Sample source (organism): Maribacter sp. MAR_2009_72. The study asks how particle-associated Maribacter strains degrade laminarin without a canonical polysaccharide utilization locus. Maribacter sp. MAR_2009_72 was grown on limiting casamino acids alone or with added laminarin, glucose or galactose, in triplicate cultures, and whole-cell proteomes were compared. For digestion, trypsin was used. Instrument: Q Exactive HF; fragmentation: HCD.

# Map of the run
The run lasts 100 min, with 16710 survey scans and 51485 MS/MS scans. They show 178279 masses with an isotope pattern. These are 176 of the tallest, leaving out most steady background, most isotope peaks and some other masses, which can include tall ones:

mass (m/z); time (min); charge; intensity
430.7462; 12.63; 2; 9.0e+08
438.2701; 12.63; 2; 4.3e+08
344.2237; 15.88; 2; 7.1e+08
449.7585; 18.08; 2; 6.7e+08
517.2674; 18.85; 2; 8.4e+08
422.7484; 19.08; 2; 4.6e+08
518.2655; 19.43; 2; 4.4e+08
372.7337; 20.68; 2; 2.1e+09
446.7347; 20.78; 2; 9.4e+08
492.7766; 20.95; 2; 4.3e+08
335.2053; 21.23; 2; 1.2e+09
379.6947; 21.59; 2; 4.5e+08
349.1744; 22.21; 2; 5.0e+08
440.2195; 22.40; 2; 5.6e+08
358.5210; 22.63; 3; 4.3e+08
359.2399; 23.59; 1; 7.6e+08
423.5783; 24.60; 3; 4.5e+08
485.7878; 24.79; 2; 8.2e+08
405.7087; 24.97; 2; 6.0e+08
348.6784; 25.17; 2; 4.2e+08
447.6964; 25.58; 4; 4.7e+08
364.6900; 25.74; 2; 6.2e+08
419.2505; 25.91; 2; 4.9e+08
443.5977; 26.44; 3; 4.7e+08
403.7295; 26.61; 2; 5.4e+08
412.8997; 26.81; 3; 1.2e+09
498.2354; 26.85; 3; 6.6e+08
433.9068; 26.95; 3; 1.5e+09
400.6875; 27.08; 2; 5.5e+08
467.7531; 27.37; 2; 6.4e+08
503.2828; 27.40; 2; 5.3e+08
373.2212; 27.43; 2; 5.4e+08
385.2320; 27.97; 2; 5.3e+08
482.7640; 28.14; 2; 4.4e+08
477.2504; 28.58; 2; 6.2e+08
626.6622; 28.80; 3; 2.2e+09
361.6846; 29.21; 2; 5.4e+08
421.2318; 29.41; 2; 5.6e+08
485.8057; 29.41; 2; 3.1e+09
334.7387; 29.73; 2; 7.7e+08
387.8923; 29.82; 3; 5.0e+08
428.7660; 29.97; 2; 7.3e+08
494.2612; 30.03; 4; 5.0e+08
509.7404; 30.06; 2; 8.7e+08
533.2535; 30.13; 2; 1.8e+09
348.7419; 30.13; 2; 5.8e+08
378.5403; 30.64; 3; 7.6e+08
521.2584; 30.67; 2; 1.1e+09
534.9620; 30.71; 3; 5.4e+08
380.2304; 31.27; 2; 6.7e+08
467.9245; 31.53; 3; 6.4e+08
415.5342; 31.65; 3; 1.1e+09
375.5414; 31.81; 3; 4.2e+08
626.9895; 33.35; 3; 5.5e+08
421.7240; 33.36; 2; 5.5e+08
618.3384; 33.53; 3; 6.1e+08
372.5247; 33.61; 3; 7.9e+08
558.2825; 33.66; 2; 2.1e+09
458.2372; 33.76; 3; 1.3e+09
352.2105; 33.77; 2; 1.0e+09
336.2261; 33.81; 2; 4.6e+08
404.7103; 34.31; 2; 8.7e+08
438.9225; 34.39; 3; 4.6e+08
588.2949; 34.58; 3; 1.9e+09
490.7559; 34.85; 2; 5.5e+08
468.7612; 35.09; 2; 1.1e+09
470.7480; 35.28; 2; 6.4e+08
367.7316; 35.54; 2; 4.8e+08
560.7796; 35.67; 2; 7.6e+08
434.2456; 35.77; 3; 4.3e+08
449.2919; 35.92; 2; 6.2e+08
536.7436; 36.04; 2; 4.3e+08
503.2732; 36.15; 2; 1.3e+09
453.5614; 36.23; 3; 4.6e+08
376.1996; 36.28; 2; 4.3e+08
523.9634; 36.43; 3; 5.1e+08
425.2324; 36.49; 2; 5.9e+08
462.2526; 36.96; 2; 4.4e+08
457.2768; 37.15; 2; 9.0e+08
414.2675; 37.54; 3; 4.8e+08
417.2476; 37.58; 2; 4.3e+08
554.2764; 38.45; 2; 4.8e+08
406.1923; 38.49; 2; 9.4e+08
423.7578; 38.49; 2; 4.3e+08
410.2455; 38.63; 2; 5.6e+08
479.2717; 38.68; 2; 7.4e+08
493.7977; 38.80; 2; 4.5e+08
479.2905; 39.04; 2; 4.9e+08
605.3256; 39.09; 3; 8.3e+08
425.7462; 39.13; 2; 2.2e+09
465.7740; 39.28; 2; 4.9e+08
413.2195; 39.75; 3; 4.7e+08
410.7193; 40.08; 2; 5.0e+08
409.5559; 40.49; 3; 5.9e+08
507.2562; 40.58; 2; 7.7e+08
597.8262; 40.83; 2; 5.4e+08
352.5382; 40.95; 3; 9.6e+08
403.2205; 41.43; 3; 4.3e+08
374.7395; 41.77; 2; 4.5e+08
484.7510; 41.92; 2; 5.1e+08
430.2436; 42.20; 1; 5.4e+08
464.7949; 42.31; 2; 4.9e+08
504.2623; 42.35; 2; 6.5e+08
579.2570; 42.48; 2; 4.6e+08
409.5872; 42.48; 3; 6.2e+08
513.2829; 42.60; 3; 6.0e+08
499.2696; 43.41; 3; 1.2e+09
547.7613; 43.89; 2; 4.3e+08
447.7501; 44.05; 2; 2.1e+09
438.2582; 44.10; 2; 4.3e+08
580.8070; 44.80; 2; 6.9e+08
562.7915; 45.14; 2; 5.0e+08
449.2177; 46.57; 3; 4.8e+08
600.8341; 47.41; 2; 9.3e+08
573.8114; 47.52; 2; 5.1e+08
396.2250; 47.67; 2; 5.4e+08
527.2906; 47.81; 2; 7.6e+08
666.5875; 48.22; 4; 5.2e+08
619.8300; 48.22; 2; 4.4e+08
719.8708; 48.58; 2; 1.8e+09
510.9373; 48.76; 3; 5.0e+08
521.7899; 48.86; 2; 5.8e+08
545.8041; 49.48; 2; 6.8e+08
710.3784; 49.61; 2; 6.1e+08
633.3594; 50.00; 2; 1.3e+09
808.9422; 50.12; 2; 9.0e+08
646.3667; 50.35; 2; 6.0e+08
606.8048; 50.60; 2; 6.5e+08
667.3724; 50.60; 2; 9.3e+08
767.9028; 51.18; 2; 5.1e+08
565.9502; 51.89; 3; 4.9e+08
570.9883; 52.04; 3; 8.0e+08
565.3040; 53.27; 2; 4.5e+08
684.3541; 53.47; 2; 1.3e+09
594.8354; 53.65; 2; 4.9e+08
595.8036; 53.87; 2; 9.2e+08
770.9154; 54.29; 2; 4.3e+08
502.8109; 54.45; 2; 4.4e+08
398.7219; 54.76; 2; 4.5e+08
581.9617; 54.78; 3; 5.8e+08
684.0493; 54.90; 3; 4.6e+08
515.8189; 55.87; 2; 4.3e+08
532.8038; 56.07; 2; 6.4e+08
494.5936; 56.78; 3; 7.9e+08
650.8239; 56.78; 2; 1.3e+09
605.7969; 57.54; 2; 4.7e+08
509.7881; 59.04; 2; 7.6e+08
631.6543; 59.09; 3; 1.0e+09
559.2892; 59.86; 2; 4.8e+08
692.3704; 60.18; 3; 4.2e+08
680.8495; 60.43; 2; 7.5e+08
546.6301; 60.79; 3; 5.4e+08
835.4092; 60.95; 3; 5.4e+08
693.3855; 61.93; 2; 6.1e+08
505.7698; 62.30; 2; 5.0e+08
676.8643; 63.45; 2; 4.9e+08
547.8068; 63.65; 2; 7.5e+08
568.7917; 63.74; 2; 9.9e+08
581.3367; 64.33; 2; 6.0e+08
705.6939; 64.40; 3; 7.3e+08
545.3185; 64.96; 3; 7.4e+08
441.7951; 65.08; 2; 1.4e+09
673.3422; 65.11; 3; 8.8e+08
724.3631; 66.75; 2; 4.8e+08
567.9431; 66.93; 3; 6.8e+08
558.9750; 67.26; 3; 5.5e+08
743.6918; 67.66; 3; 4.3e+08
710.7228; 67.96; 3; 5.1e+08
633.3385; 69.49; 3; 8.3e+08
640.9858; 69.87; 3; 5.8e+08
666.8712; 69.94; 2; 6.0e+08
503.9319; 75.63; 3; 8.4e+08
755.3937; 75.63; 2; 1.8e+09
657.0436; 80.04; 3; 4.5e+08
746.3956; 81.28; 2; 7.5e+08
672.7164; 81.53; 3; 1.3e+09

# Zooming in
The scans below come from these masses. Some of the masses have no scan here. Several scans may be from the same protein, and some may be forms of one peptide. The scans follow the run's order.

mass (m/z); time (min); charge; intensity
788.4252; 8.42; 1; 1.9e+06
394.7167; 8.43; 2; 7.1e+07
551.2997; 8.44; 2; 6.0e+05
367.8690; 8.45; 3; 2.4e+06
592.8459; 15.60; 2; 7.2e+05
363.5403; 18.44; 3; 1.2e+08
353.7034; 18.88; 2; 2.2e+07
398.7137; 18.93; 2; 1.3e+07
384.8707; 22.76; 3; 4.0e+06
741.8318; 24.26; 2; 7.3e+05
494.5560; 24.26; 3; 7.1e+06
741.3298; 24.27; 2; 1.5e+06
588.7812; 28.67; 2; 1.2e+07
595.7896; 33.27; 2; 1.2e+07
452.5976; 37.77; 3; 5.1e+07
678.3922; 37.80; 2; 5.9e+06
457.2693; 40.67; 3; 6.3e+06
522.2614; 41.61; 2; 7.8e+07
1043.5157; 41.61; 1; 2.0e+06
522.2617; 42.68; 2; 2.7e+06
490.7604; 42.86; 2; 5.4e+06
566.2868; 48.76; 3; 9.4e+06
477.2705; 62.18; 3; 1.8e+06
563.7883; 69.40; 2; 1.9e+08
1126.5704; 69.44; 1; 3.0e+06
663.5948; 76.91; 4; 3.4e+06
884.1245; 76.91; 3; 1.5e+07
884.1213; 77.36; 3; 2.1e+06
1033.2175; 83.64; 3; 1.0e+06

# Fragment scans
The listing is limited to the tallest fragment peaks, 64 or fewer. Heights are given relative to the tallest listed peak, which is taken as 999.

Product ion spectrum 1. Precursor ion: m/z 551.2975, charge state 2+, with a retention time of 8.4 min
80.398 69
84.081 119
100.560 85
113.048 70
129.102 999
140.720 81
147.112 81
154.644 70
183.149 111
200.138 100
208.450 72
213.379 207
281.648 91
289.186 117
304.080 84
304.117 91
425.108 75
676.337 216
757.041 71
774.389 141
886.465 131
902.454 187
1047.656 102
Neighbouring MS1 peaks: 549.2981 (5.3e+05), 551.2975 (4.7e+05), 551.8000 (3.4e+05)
Peak assignments:
- y1, 147.112
- y3, 289.186
- y7, 774.389
- y8, 902.454
- b2, 200.138
- y1-H2O, 129.102
- immonium K-NH3, 84.081
Candidate peptides:
#1 AKQEQVEAAK (confidence 0.90)
Source protein: Membrane protein insertase YidC (yidC, A0ABY0U3E0, Maribacter dokdonensis)

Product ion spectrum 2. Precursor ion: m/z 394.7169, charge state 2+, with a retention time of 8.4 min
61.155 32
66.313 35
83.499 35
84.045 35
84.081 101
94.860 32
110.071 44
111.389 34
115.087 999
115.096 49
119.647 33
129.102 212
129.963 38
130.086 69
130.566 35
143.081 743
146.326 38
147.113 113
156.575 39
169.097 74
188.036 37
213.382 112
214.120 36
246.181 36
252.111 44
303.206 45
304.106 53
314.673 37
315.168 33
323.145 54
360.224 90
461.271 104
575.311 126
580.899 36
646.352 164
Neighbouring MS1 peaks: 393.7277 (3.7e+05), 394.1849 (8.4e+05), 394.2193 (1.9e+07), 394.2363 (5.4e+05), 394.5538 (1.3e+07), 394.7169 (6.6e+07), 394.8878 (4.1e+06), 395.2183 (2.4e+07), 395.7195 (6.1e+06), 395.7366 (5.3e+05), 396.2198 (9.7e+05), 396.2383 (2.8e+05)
Peak assignments:
- y1, 147.113
- y2, 246.181
- y3, 303.206
- y4, 360.224
- y5, 461.271
- y6, 575.311
- y7, 646.352
- b2, 143.081
- b3, 214.120
- y1-H2O, 129.102
- y1-NH3, 130.086
- y7-H2O 2+, 314.673
- y7-NH3 2+, 315.168
- a2, 115.087
- immonium K-NH3, 84.081
Candidate peptides:
#1 AAANTGGVK (confidence 0.99)

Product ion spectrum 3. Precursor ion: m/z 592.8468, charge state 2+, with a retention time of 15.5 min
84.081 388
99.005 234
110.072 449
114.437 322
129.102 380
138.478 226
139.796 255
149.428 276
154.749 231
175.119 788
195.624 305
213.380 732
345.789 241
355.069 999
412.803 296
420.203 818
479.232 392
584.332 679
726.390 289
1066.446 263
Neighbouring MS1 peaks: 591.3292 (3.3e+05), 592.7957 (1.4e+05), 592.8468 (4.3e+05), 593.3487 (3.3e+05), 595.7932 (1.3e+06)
Peak assignments: no ion series assigned
Candidate peptides: no confident match

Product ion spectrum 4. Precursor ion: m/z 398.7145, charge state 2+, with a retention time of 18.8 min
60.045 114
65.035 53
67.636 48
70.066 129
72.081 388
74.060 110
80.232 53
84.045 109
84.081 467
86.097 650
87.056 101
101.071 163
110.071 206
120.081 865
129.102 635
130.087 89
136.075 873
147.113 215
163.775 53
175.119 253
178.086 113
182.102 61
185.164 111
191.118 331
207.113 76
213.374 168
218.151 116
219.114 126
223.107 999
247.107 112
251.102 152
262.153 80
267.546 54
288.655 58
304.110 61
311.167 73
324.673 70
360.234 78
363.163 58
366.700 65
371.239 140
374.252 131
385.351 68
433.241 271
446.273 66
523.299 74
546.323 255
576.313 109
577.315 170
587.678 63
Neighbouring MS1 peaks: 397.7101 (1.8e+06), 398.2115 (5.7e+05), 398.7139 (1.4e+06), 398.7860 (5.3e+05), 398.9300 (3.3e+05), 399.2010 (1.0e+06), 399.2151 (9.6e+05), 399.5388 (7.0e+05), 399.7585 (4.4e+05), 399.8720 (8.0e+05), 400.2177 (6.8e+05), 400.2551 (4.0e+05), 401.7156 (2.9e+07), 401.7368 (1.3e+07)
Peak assignments:
- y1, 147.113
- y2, 218.151
- y4, 433.241
- y5, 546.323
- b2, 251.102
- y1-H2O, 129.102
- y1-NH3, 130.087
- a1, 60.045
- a2, 223.107
- immonium Q-NH3, 84.045
- immonium K-NH3, 84.081
- immonium L/I, 86.097
- immonium Q, 101.071
- immonium Y, 136.075
Candidate peptides:
#1 SYLSQAK (confidence 0.60)
#2 another sequence or form (confidence 0.40)
Source protein: Membrane protein insertase YidC (yidC, A0ABY0U3E0, Maribacter dokdonensis), if the peptide is right

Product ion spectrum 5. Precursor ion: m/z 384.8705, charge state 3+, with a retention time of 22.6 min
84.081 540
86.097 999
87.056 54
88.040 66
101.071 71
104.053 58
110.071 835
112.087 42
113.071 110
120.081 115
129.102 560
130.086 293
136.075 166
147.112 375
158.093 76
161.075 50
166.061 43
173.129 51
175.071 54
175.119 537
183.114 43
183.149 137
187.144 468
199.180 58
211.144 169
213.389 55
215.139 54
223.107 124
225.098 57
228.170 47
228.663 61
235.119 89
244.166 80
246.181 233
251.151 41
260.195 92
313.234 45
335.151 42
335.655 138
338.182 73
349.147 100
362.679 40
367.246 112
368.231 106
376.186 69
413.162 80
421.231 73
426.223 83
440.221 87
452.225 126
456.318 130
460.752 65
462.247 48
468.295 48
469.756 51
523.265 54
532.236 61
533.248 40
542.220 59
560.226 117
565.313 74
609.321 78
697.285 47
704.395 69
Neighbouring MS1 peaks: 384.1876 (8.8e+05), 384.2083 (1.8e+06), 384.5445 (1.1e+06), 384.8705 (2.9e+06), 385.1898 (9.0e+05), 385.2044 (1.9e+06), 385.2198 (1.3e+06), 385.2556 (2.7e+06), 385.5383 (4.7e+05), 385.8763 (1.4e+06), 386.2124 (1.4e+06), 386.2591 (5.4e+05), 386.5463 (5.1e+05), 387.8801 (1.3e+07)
Peak assignments:
- y1, 147.112
- y2, 246.181
- y4, 456.318
- y4 2+, 228.663
- b2, 225.098
- b4, 413.162
- b5, 560.226
- b6, 697.285
- b6 2+, 349.147
- y1-H2O, 129.102
- y1-NH3, 130.086
- y2-H2O, 228.170
- b5-H2O, 542.220
- a5, 532.236
- immonium K-NH3, 84.081
- immonium L/I, 86.097
- immonium M, 104.053
- immonium H, 110.071
- immonium F, 120.081
Candidate peptides:
#1 HSGMFHPIVK (confidence 0.99)

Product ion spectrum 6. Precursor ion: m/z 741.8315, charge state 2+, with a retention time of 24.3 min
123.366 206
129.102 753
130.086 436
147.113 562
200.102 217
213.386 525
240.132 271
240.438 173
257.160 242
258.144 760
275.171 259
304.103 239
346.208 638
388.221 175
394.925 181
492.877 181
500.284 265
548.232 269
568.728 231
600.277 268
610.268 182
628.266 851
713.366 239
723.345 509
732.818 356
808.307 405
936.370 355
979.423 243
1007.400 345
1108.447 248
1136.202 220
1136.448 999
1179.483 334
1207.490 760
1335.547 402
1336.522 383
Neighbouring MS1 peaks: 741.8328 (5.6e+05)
Peak assignments:
- y1, 147.113
- y2, 275.171
- y3, 346.208
- b4, 548.232
- b6, 808.307
- b7, 936.370
- b8, 1007.400
- b9, 1136.448
- b9 2+, 568.728
- b10, 1207.490
- b11, 1335.547
- y1-H2O, 129.102
- y1-NH3, 130.086
- y2-H2O, 257.160
- y2-NH3, 258.144
- p-NH3 2+, 732.818
- QA internal, 200.102
Candidate peptides:
#1 MREMMEQAEAQK with an M+1 precursor (confidence 0.99)
Source protein: Membrane protein insertase YidC (yidC, A0ABY0U3E0, Maribacter dokdonensis)

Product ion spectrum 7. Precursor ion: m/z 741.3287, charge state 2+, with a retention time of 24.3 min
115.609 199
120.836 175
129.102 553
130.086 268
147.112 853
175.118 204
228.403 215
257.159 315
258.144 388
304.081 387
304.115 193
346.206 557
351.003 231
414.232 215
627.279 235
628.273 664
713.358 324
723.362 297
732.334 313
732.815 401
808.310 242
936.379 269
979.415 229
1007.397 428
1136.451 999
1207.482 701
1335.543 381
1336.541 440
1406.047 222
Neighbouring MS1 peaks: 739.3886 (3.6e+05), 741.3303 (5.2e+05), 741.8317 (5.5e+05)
Peak assignments:
- y1, 147.112
- y3, 346.206
- b6, 808.310
- b7, 936.379
- b8, 1007.397
- b9, 1136.451
- b10, 1207.482
- b11, 1335.543
- y1-H2O, 129.102
- y1-NH3, 130.086
- y2-H2O, 257.159
- y2-NH3, 258.144
- a8, 979.415
- p-NH3 2+, 732.815
- b11 13C, 1336.541
Candidate peptides:
#1 MREMMEQAEAQK (confidence 0.99)
Source protein: Membrane protein insertase YidC (yidC, A0ABY0U3E0, Maribacter dokdonensis)

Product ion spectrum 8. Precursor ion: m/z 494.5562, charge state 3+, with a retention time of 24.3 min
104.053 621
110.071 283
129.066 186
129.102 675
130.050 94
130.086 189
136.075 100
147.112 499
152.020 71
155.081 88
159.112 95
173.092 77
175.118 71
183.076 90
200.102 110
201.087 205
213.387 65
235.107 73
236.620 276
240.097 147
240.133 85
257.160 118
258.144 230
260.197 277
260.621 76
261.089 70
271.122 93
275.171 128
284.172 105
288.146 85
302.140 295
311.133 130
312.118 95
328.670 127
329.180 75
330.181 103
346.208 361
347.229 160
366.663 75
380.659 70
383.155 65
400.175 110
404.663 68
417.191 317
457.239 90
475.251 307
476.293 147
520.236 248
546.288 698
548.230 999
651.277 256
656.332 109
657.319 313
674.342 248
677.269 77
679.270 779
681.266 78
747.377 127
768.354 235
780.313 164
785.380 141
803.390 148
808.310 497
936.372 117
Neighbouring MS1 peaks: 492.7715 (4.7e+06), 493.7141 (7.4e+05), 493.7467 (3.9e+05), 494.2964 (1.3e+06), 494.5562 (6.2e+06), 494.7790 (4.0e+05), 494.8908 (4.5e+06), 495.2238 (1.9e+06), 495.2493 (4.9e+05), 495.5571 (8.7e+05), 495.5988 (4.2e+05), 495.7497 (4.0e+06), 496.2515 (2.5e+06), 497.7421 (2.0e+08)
The same neutral mass as scan 7, in a different charge state and at about the same time. Recurring here: scan 7's b6, b7, y1 and y3.
Peak assignments:
- y1, 147.112
- y2, 275.171
- y3, 346.208
- y4, 475.251
- y5, 546.288
- y6, 674.342
- y7, 803.390
- b2, 288.146
- b3, 417.191
- b4, 548.230
- b5, 679.270
- b6, 808.310
- b6 2+, 404.663
- b7, 936.372
- y1-H2O, 129.102
- y1-NH3, 130.086
- y2-H2O, 257.160
- y2-NH3, 258.144
- y3-NH3, 329.180
- y4-H2O, 457.239
- y6-H2O, 656.332
- y6-NH3, 657.319
- y6-H2O 2+, 328.670
- y7-H2O, 785.380
- b2-NH3, 271.122
- a4, 520.236
- a5, 651.277
- a6, 780.313
- AE-CO internal, 173.092
- AE-H2O internal, 183.076
- QA internal, 200.102
- AE internal, 201.087
- EM internal, 261.089
- immonium M, 104.053
Candidate peptides:
#1 MREMMEQAEAQK (confidence 0.99)
Source protein: Membrane protein insertase YidC (yidC, A0ABY0U3E0, Maribacter dokdonensis)

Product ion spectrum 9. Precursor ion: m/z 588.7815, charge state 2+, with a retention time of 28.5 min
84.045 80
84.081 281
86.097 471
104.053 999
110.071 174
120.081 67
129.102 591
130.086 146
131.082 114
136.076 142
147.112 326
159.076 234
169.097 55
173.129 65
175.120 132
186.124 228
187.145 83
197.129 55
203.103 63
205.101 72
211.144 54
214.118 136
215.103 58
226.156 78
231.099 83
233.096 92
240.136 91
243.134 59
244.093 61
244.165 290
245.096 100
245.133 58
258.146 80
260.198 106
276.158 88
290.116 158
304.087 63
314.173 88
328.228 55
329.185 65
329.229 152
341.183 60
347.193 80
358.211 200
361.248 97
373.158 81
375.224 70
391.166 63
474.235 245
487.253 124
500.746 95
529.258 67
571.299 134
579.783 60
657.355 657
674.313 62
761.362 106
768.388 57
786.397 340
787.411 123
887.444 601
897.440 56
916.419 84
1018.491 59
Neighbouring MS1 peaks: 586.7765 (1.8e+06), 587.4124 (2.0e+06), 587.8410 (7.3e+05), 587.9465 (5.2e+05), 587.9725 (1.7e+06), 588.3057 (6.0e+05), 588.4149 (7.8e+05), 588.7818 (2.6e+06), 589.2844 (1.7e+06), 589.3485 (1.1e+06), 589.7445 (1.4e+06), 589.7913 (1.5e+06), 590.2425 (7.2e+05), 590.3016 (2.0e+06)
Peak assignments:
- y1, 147.112
- y2, 244.165
- y3, 358.211
- y4, 487.253
- y6, 657.355
- y6 2+, 329.185
- y7, 786.397
- y8, 887.444
- y9, 1018.491
- b2, 159.076
- b3, 290.116
- b4, 391.166
- y1-H2O, 129.102
- y1-NH3, 130.086
- y2-H2O, 226.156
- y3-NH3, 341.183
- y7-H2O, 768.388
- y9-H2O 2+, 500.746
- b4-H2O, 373.158
- a2, 131.082
- TE-CO internal, 203.103
- MT-CO internal, 205.101
- TE internal, 231.099
- MT internal, 233.096
- LE internal, 243.134
- EN internal, 244.093
- immonium E-H2O, 84.045
- immonium K-NH3, 84.081
- immonium L/I, 86.097
- immonium M, 104.053
Candidate peptides:
#1 TGMTEGLENPK (confidence 0.99)

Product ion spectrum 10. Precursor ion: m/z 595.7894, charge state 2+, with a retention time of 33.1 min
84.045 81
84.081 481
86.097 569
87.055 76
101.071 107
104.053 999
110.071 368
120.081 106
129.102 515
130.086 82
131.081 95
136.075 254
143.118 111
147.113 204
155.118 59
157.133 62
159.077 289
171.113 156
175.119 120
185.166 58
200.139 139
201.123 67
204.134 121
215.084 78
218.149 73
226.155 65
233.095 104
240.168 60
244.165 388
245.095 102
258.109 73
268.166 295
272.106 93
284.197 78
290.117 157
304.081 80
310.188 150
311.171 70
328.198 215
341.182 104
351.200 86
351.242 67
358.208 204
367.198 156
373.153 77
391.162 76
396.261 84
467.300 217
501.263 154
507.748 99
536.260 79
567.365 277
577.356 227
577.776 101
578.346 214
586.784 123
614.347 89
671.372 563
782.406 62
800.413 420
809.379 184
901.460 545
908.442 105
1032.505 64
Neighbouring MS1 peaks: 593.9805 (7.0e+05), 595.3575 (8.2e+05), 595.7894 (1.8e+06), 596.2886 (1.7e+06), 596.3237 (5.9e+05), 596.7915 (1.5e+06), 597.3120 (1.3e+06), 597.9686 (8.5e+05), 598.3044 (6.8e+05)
Relative to scan 9, the neutral mass is about 14.02 Da heavier. The peaks in common include scan 9's b2, b3, b4, y1, y2 and y3. Shifted by that mass: that scan's y4 to 501.263, y6 to 671.372, y7 to 800.413, y8 to 901.460, y9 to 1032.505.
Peak assignments:
- y1, 147.113
- y2, 244.165
- y3, 358.208
- y4, 501.263
- y5, 614.347
- y6, 671.372
- y7, 800.413
- y8, 901.460
- y9, 1032.505
- b2, 159.077
- b3, 290.117
- b4, 391.162
- y1-H2O, 129.102
- y1-NH3, 130.086
- y2-H2O, 226.155
- y3-NH3, 341.182
- y7-H2O, 782.406
- y9-H2O 2+, 507.748
- y10-H2O 2+, 536.260
- b3-H2O, 272.106
- b4-H2O, 373.153
- a2, 131.081
- p-H2O 2+, 586.784
- GL-CO internal, 143.118
- GL internal, 171.113
- MT-H2O internal, 215.084
- MT internal, 233.095
- E(+14.02)N internal, 258.109
- immonium E-H2O, 84.045
- immonium K-NH3, 84.081
- immonium L/I, 86.097
- immonium N, 87.055
- immonium M, 104.053
Candidate peptides:
#1 TGMTEGLE(+14.02)NPK (confidence 0.90)

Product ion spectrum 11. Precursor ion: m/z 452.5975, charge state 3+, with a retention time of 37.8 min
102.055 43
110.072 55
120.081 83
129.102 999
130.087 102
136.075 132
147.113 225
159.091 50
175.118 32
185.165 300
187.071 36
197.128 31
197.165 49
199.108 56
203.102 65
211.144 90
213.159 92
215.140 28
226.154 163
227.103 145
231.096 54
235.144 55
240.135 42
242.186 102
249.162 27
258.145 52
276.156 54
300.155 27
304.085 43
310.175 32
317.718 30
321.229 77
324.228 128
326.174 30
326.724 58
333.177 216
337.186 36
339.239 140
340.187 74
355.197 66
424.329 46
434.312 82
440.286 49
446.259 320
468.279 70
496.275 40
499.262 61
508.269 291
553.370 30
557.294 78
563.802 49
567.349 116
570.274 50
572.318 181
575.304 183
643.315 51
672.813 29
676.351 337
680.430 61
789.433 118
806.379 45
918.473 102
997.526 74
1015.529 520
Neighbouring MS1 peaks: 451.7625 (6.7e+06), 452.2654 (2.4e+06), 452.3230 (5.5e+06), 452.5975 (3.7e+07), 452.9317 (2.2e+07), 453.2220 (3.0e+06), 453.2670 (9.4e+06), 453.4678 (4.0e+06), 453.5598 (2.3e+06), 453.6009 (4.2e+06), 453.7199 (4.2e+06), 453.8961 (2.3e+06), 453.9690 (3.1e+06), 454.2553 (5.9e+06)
Peak assignments:
- y1, 147.113
- y2, 276.156
- y3, 333.177
- y4, 446.259
- y5, 575.304
- y6, 676.351
- y7, 789.433
- y8, 918.473
- y9, 1015.529
- y9 2+, 508.269
- y10 2+, 572.318
- b2, 213.159
- b5, 567.349
- b6, 680.430
- y1-H2O, 129.102
- y1-NH3, 130.087
- y2-H2O, 258.145
- y5-H2O, 557.294
- y9-H2O, 997.526
- y9-H2O 2+, 499.262
- y10-NH3 2+, 563.802
- b3-NH3, 324.228
- b4-NH3 2+, 211.144
- a2, 185.165
- GE internal, 187.071
- IT-H2O internal, 197.128
- PE-CO internal, 199.108
- TE-CO internal, 203.102
- IT internal, 215.140
- KP internal, 226.154
- PE internal, 227.103
- TE internal, 231.096
- LK internal, 242.186
- ELG internal, 300.155
- KPE-H2O internal, 337.186
- LKP internal, 339.239
- PEI internal, 340.187
- KPE internal, 355.197
- LKPE internal, 468.279
- PEITE internal, 570.274
- immonium E, 102.055
Candidate peptides:
#1 VLKPEITELGEK (confidence 0.99)
Source protein: Membrane protein insertase YidC (yidC, A0ABY0U3E0, Maribacter dokdonensis)

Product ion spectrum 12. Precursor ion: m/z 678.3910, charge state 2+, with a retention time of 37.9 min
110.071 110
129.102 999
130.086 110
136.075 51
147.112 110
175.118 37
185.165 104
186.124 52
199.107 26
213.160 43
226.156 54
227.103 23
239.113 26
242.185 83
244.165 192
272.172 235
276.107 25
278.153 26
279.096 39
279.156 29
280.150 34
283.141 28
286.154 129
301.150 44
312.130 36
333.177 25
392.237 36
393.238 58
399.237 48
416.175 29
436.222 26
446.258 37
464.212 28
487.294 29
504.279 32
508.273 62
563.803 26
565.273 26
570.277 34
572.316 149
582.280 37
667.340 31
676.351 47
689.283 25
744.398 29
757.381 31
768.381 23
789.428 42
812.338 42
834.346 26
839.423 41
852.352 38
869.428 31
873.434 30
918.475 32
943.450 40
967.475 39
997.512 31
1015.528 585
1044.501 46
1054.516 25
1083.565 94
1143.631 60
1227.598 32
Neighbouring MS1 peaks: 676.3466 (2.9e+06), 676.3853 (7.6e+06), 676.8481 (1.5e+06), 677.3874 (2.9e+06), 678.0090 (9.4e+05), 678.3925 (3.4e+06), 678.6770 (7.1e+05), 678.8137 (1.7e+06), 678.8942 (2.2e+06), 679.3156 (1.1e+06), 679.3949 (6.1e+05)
The same neutral mass as scan 11, in a different charge state and at about the same time. The peaks in common include that scan's y3, y4, y6, y7, y8, y9, y9 2+ and y10 2+.
Peak assignments:
- y1, 147.112
- y3, 333.177
- y4, 446.258
- y6, 676.351
- y7, 789.428
- y8, 918.475
- y9, 1015.528
- y9 2+, 508.273
- y10, 1143.631
- y10 2+, 572.316
- b2, 213.160
- y1-H2O, 129.102
- y1-NH3, 130.086
- y9-H2O, 997.512
- y10-NH3 2+, 563.803
- a2, 185.165
- PEITE internal, 570.277
Candidate peptides:
#1 VLKPEITELGEK (confidence 0.99)
Source protein: Membrane protein insertase YidC (yidC, A0ABY0U3E0, Maribacter dokdonensis)

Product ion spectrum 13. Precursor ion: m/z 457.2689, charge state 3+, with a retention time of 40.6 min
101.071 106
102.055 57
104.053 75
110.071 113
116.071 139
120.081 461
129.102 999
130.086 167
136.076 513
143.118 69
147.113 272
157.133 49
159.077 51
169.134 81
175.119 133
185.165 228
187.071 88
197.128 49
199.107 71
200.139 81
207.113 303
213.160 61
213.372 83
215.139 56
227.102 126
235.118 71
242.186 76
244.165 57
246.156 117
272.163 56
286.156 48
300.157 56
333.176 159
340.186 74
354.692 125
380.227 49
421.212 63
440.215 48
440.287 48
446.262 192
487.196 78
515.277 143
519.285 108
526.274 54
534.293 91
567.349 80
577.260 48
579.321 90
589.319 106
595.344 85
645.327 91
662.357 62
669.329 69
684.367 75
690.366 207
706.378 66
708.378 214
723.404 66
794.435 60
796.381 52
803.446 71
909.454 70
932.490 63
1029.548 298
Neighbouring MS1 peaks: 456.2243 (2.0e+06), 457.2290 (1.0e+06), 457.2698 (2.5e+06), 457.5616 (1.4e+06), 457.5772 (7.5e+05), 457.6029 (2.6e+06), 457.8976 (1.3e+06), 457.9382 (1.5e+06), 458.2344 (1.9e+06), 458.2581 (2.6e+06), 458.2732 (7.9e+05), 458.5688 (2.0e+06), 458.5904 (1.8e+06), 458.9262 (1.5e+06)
Against scan 11, this peptide measures about 14.01 Da heavier. Recurring here: that scan's b2, b5, y1, y3 and y4. Shifted by that mass: that scan's y5 to 589.319, y6 to 690.366, y7 to 803.446, y8 to 932.490, y9 to 1029.548.
Peak assignments:
- y1, 147.113
- y3, 333.176
- y4, 446.262
- y5, 589.319
- y6, 690.366
- y7, 803.446
- y8, 932.490
- y9, 1029.548
- y9 2+, 515.277
- y10 2+, 579.321
- b2, 213.160
- b5, 567.349
- y1-H2O, 129.102
- y1-NH3, 130.086
- y5-H2O 2+, 286.156
- a2, 185.165
- LGE internal, 300.157
- PEI internal, 340.186
- immonium E, 102.055
Candidate peptides:
#1 VLKPEITE(+14.02)LGEK (confidence 0.90)
Source protein: Membrane protein insertase YidC (yidC, A0ABY0U3E0, Maribacter dokdonensis)

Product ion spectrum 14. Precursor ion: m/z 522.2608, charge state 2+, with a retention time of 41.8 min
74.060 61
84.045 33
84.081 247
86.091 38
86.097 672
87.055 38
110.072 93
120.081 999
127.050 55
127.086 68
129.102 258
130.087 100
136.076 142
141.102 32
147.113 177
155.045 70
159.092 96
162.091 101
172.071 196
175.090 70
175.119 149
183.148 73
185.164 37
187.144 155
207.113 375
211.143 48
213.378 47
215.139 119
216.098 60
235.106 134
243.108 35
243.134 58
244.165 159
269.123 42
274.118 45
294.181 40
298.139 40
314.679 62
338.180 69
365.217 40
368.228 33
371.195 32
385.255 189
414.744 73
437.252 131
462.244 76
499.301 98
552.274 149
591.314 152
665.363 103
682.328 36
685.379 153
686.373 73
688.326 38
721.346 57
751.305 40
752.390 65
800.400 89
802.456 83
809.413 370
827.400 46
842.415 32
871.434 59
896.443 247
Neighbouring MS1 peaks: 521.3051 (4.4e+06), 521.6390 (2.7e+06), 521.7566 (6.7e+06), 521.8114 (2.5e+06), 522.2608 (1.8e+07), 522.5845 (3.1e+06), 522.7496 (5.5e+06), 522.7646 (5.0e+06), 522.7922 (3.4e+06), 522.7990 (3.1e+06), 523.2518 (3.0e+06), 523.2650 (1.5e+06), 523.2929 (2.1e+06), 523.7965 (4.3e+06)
Peak assignments:
- y1, 175.119
- y2, 338.180
- y3, 437.252
- y4, 552.274
- y5, 665.363
- y6, 752.390
- y7, 809.413
- y8, 896.443
- b2, 235.106
- b3-H2O, 274.118
- b7-H2O, 688.326
- a2, 207.113
- immonium L/I, 86.097
- immonium F, 120.081
- immonium Y, 136.076
Candidate peptides:
#1 FSGSLDVYR (confidence 0.99)

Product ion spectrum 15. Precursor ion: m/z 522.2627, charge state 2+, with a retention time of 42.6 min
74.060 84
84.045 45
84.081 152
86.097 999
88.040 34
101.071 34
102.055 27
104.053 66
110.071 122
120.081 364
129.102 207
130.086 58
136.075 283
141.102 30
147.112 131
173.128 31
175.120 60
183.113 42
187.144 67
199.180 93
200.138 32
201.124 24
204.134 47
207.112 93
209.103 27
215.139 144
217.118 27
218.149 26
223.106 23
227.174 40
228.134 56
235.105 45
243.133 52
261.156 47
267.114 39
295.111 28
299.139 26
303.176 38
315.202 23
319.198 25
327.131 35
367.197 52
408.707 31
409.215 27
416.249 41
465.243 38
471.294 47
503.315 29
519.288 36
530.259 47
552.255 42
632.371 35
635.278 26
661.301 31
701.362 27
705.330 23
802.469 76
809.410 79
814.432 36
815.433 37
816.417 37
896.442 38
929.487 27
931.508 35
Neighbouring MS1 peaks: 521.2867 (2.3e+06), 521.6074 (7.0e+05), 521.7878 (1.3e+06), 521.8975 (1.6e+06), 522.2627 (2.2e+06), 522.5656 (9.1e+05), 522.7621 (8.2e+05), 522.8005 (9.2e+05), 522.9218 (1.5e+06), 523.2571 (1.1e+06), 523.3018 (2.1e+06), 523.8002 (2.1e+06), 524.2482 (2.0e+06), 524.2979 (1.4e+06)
Peak assignments:
- y1, 175.120
- y7, 809.410
- y8, 896.442
- b2, 235.105
- a2, 207.112
- SL-CO internal, 173.128
- SL-H2O internal, 183.113
- SL internal, 201.124
- immonium L/I, 86.097
- immonium D, 88.040
- immonium F, 120.081
- immonium Y, 136.075
Candidate peptides:
#1 FSGSLDVYR (confidence 0.40)
#2 another sequence or form (confidence 0.60)

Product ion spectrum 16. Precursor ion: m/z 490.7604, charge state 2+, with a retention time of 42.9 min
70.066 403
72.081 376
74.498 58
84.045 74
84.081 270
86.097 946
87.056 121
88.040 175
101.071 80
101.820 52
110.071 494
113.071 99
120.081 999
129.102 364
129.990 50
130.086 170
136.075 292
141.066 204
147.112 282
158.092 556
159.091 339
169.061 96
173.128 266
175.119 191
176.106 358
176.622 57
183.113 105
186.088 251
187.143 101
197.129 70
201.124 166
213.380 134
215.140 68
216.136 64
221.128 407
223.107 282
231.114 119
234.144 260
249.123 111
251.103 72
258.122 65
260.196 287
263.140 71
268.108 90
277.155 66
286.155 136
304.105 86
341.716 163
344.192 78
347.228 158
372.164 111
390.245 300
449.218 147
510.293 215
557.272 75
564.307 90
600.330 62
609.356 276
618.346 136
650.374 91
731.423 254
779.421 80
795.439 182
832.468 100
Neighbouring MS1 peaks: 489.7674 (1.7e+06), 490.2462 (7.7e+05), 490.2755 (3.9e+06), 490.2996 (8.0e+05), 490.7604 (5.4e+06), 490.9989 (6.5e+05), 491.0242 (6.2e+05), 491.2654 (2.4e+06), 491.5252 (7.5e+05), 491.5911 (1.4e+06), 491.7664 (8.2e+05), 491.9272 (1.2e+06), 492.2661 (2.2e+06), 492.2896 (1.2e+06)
Peak assignments:
- y1, 147.112
- y2, 234.144
- y3, 347.228
- y4, 510.293
- y5, 609.356
- y6, 795.439
- b2, 186.088
- b3, 372.164
- y1-H2O, 129.102
- y1-NH3, 130.086
- y2-H2O, 216.136
- b2-NH3, 169.061
- a1, 87.056
- a2, 158.092
- WVY internal, 449.218
- immonium V, 72.081
- immonium K-NH3, 84.081
- immonium L/I, 86.097
- immonium Y, 136.075
- immonium W, 159.091
Candidate peptides:
#1 NAWVYISK (confidence 0.90)

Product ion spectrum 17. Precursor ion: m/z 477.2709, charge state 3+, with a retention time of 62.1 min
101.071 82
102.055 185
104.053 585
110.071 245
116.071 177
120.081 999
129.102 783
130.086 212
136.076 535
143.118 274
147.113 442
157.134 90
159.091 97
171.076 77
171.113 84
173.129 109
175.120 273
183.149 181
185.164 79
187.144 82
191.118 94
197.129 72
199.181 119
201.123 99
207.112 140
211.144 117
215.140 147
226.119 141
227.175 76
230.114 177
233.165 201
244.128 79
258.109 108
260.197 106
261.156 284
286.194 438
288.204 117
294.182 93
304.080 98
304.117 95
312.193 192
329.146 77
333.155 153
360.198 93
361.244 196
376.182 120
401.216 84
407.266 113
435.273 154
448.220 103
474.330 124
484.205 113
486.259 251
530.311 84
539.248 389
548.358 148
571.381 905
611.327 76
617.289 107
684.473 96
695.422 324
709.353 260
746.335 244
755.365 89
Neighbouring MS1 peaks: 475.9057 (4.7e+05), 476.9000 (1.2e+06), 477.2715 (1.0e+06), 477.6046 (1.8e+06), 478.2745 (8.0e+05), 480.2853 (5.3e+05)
Peak assignments:
- y1, 147.113
- y2, 260.197
- y3, 361.244
- y4, 474.330
- y5, 571.381
- y5 2+, 286.194
- y6, 684.473
- b2, 244.128
- b4, 486.259
- b5, 617.289
- b6, 746.335
- y1-H2O, 129.102
- y1-NH3, 130.086
- b2-H2O, 226.119
- PLT-H2O internal, 294.182
- PLT internal, 312.193
- immonium E, 102.055
- immonium M, 104.053
Candidate peptides:
#1 DKELMELPLTLK (confidence 0.99)

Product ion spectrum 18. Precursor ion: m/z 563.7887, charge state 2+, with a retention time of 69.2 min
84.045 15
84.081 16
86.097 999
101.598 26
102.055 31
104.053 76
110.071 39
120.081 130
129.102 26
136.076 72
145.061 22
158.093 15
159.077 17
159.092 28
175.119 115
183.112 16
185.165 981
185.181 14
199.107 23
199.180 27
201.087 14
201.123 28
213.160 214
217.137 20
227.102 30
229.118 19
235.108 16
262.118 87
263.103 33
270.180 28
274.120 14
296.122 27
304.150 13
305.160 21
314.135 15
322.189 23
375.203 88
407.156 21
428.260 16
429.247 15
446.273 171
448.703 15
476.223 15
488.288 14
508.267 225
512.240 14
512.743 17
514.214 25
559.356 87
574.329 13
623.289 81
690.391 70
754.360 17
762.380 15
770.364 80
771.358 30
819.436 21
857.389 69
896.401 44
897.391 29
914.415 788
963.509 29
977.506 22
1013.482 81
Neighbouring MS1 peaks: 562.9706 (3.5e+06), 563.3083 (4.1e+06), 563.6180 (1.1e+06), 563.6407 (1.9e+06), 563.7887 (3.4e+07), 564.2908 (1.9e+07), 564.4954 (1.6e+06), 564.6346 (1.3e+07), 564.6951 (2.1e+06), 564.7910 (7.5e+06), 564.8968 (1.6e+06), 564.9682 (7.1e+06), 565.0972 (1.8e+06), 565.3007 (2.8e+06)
Peak assignments:
- y1, 175.119
- y2, 322.189
- y3, 508.267
- y4, 623.289
- y5, 770.364
- y6, 857.389
- y7, 914.415
- y8, 1013.482
- b2, 213.160
- b3, 270.180
- y1-NH3, 158.093
- y2-NH3, 305.160
- y7-H2O, 896.401
- y7-NH3, 897.391
- y7-H2O 2+, 448.703
- a2, 185.165
- GS internal, 145.061
- SF internal, 235.108
- FD internal, 263.103
- GSFD internal, 407.156
- immonium L/I, 86.097
- immonium F, 120.081
- immonium W, 159.092
Candidate peptides:
#1 LVGSFDWFR (confidence 0.99)

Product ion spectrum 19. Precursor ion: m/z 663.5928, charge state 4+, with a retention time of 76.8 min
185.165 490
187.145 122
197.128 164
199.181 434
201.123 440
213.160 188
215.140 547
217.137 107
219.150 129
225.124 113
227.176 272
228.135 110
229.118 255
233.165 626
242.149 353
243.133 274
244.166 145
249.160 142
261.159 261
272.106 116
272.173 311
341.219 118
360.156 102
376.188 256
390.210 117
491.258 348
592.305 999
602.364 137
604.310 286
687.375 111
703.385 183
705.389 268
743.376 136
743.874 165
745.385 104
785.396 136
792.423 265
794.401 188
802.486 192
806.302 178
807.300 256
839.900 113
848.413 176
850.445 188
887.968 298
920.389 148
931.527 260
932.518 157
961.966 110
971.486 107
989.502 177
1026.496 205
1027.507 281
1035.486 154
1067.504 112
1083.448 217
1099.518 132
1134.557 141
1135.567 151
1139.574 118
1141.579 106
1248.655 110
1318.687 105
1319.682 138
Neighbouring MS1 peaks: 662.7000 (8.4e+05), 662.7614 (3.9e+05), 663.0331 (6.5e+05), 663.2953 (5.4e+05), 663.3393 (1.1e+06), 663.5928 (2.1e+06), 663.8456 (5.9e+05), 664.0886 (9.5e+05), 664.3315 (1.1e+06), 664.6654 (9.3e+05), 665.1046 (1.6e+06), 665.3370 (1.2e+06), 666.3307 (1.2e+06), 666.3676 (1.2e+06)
Peak assignments:
- y3, 390.210
- y4, 491.258
- y5, 592.305
- y6, 705.389
- y7, 792.423
- b2, 261.159
- b3, 376.188
- y6-H2O, 687.375
- y10-H2O, 989.502
- a2, 233.165
- NLI internal, 341.219
Candidate peptides:
#1 LFDLEGNLIKEELEGGTSLTTNTR with an M+1 precursor (confidence 0.50)
#2 LFDLEGN(+0.98)LIKEELEGGTSLTTNTR (confidence 0.40)
A deamidated peptide is hard to tell from a heavier isotope of the unmodified one.

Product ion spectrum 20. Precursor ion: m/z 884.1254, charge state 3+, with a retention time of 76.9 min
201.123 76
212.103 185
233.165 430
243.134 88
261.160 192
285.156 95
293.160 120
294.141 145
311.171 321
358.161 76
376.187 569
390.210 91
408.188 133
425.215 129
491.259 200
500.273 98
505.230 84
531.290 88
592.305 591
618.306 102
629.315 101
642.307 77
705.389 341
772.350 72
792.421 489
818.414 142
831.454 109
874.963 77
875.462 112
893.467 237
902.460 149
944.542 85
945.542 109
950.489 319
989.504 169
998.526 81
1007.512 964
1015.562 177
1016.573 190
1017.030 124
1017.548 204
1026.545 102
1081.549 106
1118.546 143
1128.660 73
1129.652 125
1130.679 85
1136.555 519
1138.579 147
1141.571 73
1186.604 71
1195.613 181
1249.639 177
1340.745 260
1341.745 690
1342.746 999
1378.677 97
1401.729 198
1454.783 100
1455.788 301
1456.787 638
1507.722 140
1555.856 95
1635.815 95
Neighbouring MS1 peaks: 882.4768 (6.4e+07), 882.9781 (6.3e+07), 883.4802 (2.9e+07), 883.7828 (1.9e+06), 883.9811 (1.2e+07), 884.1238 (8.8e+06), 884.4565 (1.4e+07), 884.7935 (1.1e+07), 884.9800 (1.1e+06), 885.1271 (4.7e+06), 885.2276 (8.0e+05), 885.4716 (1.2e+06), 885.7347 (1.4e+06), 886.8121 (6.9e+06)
Peak assignments:
- y3, 390.210
- y4, 491.259
- y5, 592.305
- y6, 705.389
- y7, 792.421
- y8, 893.467
- y9, 950.489
- y10, 1007.512
- y11, 1136.555
- y12, 1249.639
- y13, 1378.677
- y14, 1507.722
- y15, 1635.815
- y15 2+, 818.414
- y16 2+, 874.963
- y19 2+, 1017.030
- y20 2+, 1081.549
- y22 2+, 1195.613
- b2, 261.160
- b3, 376.187
- b8, 902.460
- b12, 1401.729
- y8-H2O, 875.462
- y10-H2O, 989.504
- y11-H2O, 1118.546
- y22-H2O 2+, 1186.604
- b7-NH3, 772.350
- b9-NH3, 998.526
- a2, 233.165
- SL internal, 201.123
- LE internal, 243.134
- GNL internal, 285.156
- DLE internal, 358.161
- IKEE internal, 500.273
- FDLE internal, 505.230
Candidate peptides:
#1 LFDLEGNLIKEELEGGTSLTTNTR (confidence 0.99)

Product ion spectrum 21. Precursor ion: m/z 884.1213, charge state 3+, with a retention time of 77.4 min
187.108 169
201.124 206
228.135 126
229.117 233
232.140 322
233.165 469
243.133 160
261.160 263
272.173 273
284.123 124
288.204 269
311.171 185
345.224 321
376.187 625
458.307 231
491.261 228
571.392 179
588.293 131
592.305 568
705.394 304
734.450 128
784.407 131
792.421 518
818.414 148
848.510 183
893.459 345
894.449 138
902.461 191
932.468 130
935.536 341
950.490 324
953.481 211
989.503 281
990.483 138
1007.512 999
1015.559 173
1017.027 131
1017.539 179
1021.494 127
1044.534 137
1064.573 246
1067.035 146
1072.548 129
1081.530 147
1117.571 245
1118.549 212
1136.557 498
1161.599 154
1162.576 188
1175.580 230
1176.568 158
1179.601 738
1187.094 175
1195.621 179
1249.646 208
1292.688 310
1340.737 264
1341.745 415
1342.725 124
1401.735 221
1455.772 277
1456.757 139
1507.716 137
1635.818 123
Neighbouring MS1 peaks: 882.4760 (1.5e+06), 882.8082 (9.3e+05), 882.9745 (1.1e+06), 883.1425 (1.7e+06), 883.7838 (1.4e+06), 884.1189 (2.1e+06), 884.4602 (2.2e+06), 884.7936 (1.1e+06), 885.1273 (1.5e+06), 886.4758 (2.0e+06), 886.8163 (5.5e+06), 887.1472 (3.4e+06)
The same precursor as scan 20. Recurring here: that scan's y10, y11, y12, y14, y15, y15 2+, y19 2+ and y22 2+.
Peak assignments:
- y4, 491.261
- y5, 592.305
- y6, 705.394
- y7, 792.421
- y8, 893.459
- y9, 950.490
- y10, 1007.512
- y11, 1136.557
- y12, 1249.646
- y14, 1507.716
- y15, 1635.818
- y15 2+, 818.414
- y19 2+, 1017.027
- y22 2+, 1195.621
- b2, 261.160
- b3, 376.187
- b8, 902.461
- b9, 1015.559
- b12, 1401.735
- y9-H2O, 932.468
- y10-H2O, 989.503
- y10-NH3, 990.483
- y11-H2O, 1118.549
- y20-H2O 2+, 1072.548
- y22-NH3 2+, 1187.094
- b22-NH3 2+, 1179.601
- a2, 233.165
- SL internal, 201.124
- NL internal, 228.135
- DL internal, 229.117
- LE internal, 243.133
Candidate peptides:
#1 LFDLEGNLIKEELEGGTSLTTNTR (confidence 0.99)
Probably co-isolated: LWAQHWAQATYIDESNYLIIGR (3+), giving y2 232.140, y3 345.224, y4 458.307, y5 571.392, y8 935.536, b8 1021.494, y9 1064.573, y11 1292.688

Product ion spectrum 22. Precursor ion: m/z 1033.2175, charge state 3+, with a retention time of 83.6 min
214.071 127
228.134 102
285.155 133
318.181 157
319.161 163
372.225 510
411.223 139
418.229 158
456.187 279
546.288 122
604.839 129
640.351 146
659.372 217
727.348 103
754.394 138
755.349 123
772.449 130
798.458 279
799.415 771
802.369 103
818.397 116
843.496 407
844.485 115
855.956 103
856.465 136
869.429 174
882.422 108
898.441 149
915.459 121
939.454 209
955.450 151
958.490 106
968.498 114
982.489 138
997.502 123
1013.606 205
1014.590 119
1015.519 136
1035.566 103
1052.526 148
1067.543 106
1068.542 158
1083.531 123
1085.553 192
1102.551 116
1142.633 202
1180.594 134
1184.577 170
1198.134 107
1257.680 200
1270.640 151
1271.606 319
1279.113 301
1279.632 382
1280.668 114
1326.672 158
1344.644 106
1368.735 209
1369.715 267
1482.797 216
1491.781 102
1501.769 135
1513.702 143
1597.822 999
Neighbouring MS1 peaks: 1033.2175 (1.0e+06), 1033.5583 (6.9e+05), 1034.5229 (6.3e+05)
Peak assignments:
- y3, 319.161
- y4, 418.229
- y5, 546.288
- y6, 659.372
- y7, 772.449
- b7, 802.369
- b8, 915.459
- b10, 1085.553
- b12, 1270.640
- b13, 1369.715
- b14, 1482.797
- y19-NH3 2+, 997.502
- b8-NH3, 898.441
- b9-NH3, 955.450
- b10-H2O, 1067.543
- b10-NH3, 1068.542
- GIG internal, 228.134
- GQV internal, 285.155
- PGWD internal, 456.187
Candidate peptides:
#1 NSPIDFQLGIGQVIPGWDEGISLLQVGDK with an M+2 precursor (confidence 0.90)
Source protein: Peptidyl-prolyl cis-trans isomerase (SAMN05192545_2297, A0ABY0UM14, Maribacter dokdonensis)

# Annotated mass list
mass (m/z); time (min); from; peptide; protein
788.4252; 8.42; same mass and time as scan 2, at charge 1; AAANTGGVK; -
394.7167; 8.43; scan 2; AAANTGGVK; -
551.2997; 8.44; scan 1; AKQEQVEAAK; yidC
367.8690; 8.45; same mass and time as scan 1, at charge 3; AKQEQVEAAK; yidC
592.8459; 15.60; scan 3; no label; -
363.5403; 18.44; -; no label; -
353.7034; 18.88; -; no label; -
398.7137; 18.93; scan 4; SYLSQAK (uncertain); yidC, if the peptide is right
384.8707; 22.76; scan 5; HSGMFHPIVK; -
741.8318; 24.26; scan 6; MREMMEQAEAQK with an M+1 precursor; yidC
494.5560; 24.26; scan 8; MREMMEQAEAQK; yidC
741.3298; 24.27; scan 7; MREMMEQAEAQK; yidC
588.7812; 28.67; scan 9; TGMTEGLENPK; -
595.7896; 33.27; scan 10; TGMTEGLE(+14.02)NPK; -
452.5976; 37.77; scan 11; VLKPEITELGEK; yidC
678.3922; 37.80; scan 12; VLKPEITELGEK; yidC
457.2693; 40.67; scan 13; VLKPEITE(+14.02)LGEK; yidC
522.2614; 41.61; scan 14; FSGSLDVYR; -
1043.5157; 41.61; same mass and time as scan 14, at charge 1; FSGSLDVYR; -
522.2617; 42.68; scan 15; FSGSLDVYR (only a guess); -
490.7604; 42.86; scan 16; NAWVYISK; -
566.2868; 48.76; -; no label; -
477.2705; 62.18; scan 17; DKELMELPLTLK; -
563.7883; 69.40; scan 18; LVGSFDWFR; -
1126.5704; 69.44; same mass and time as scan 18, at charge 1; LVGSFDWFR; -
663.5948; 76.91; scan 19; LFDLEGNLIKEELEGGTSLTTNTR with an M+1 precursor (uncertain); -
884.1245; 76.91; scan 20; LFDLEGNLIKEELEGGTSLTTNTR; -
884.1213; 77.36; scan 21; LFDLEGNLIKEELEGGTSLTTNTR; -
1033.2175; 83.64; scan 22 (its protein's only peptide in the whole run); NSPIDFQLGIGQVIPGWDEGISLLQVGDK with an M+2 precursor; Peptidyl-prolyl cis-trans isomerase (A0ABY0UM14) (rests on one peptide)

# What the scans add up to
- Scans 1, 6, 7, 8, 11, 12 and 13: 3 peptides of Membrane protein insertase YidC (yidC, A0ABY0U3E0, Maribacter dokdonensis). These scans cover residues 40-49, 407-418 and 604-615 of its 617 residues. Scan 4 may belong here too.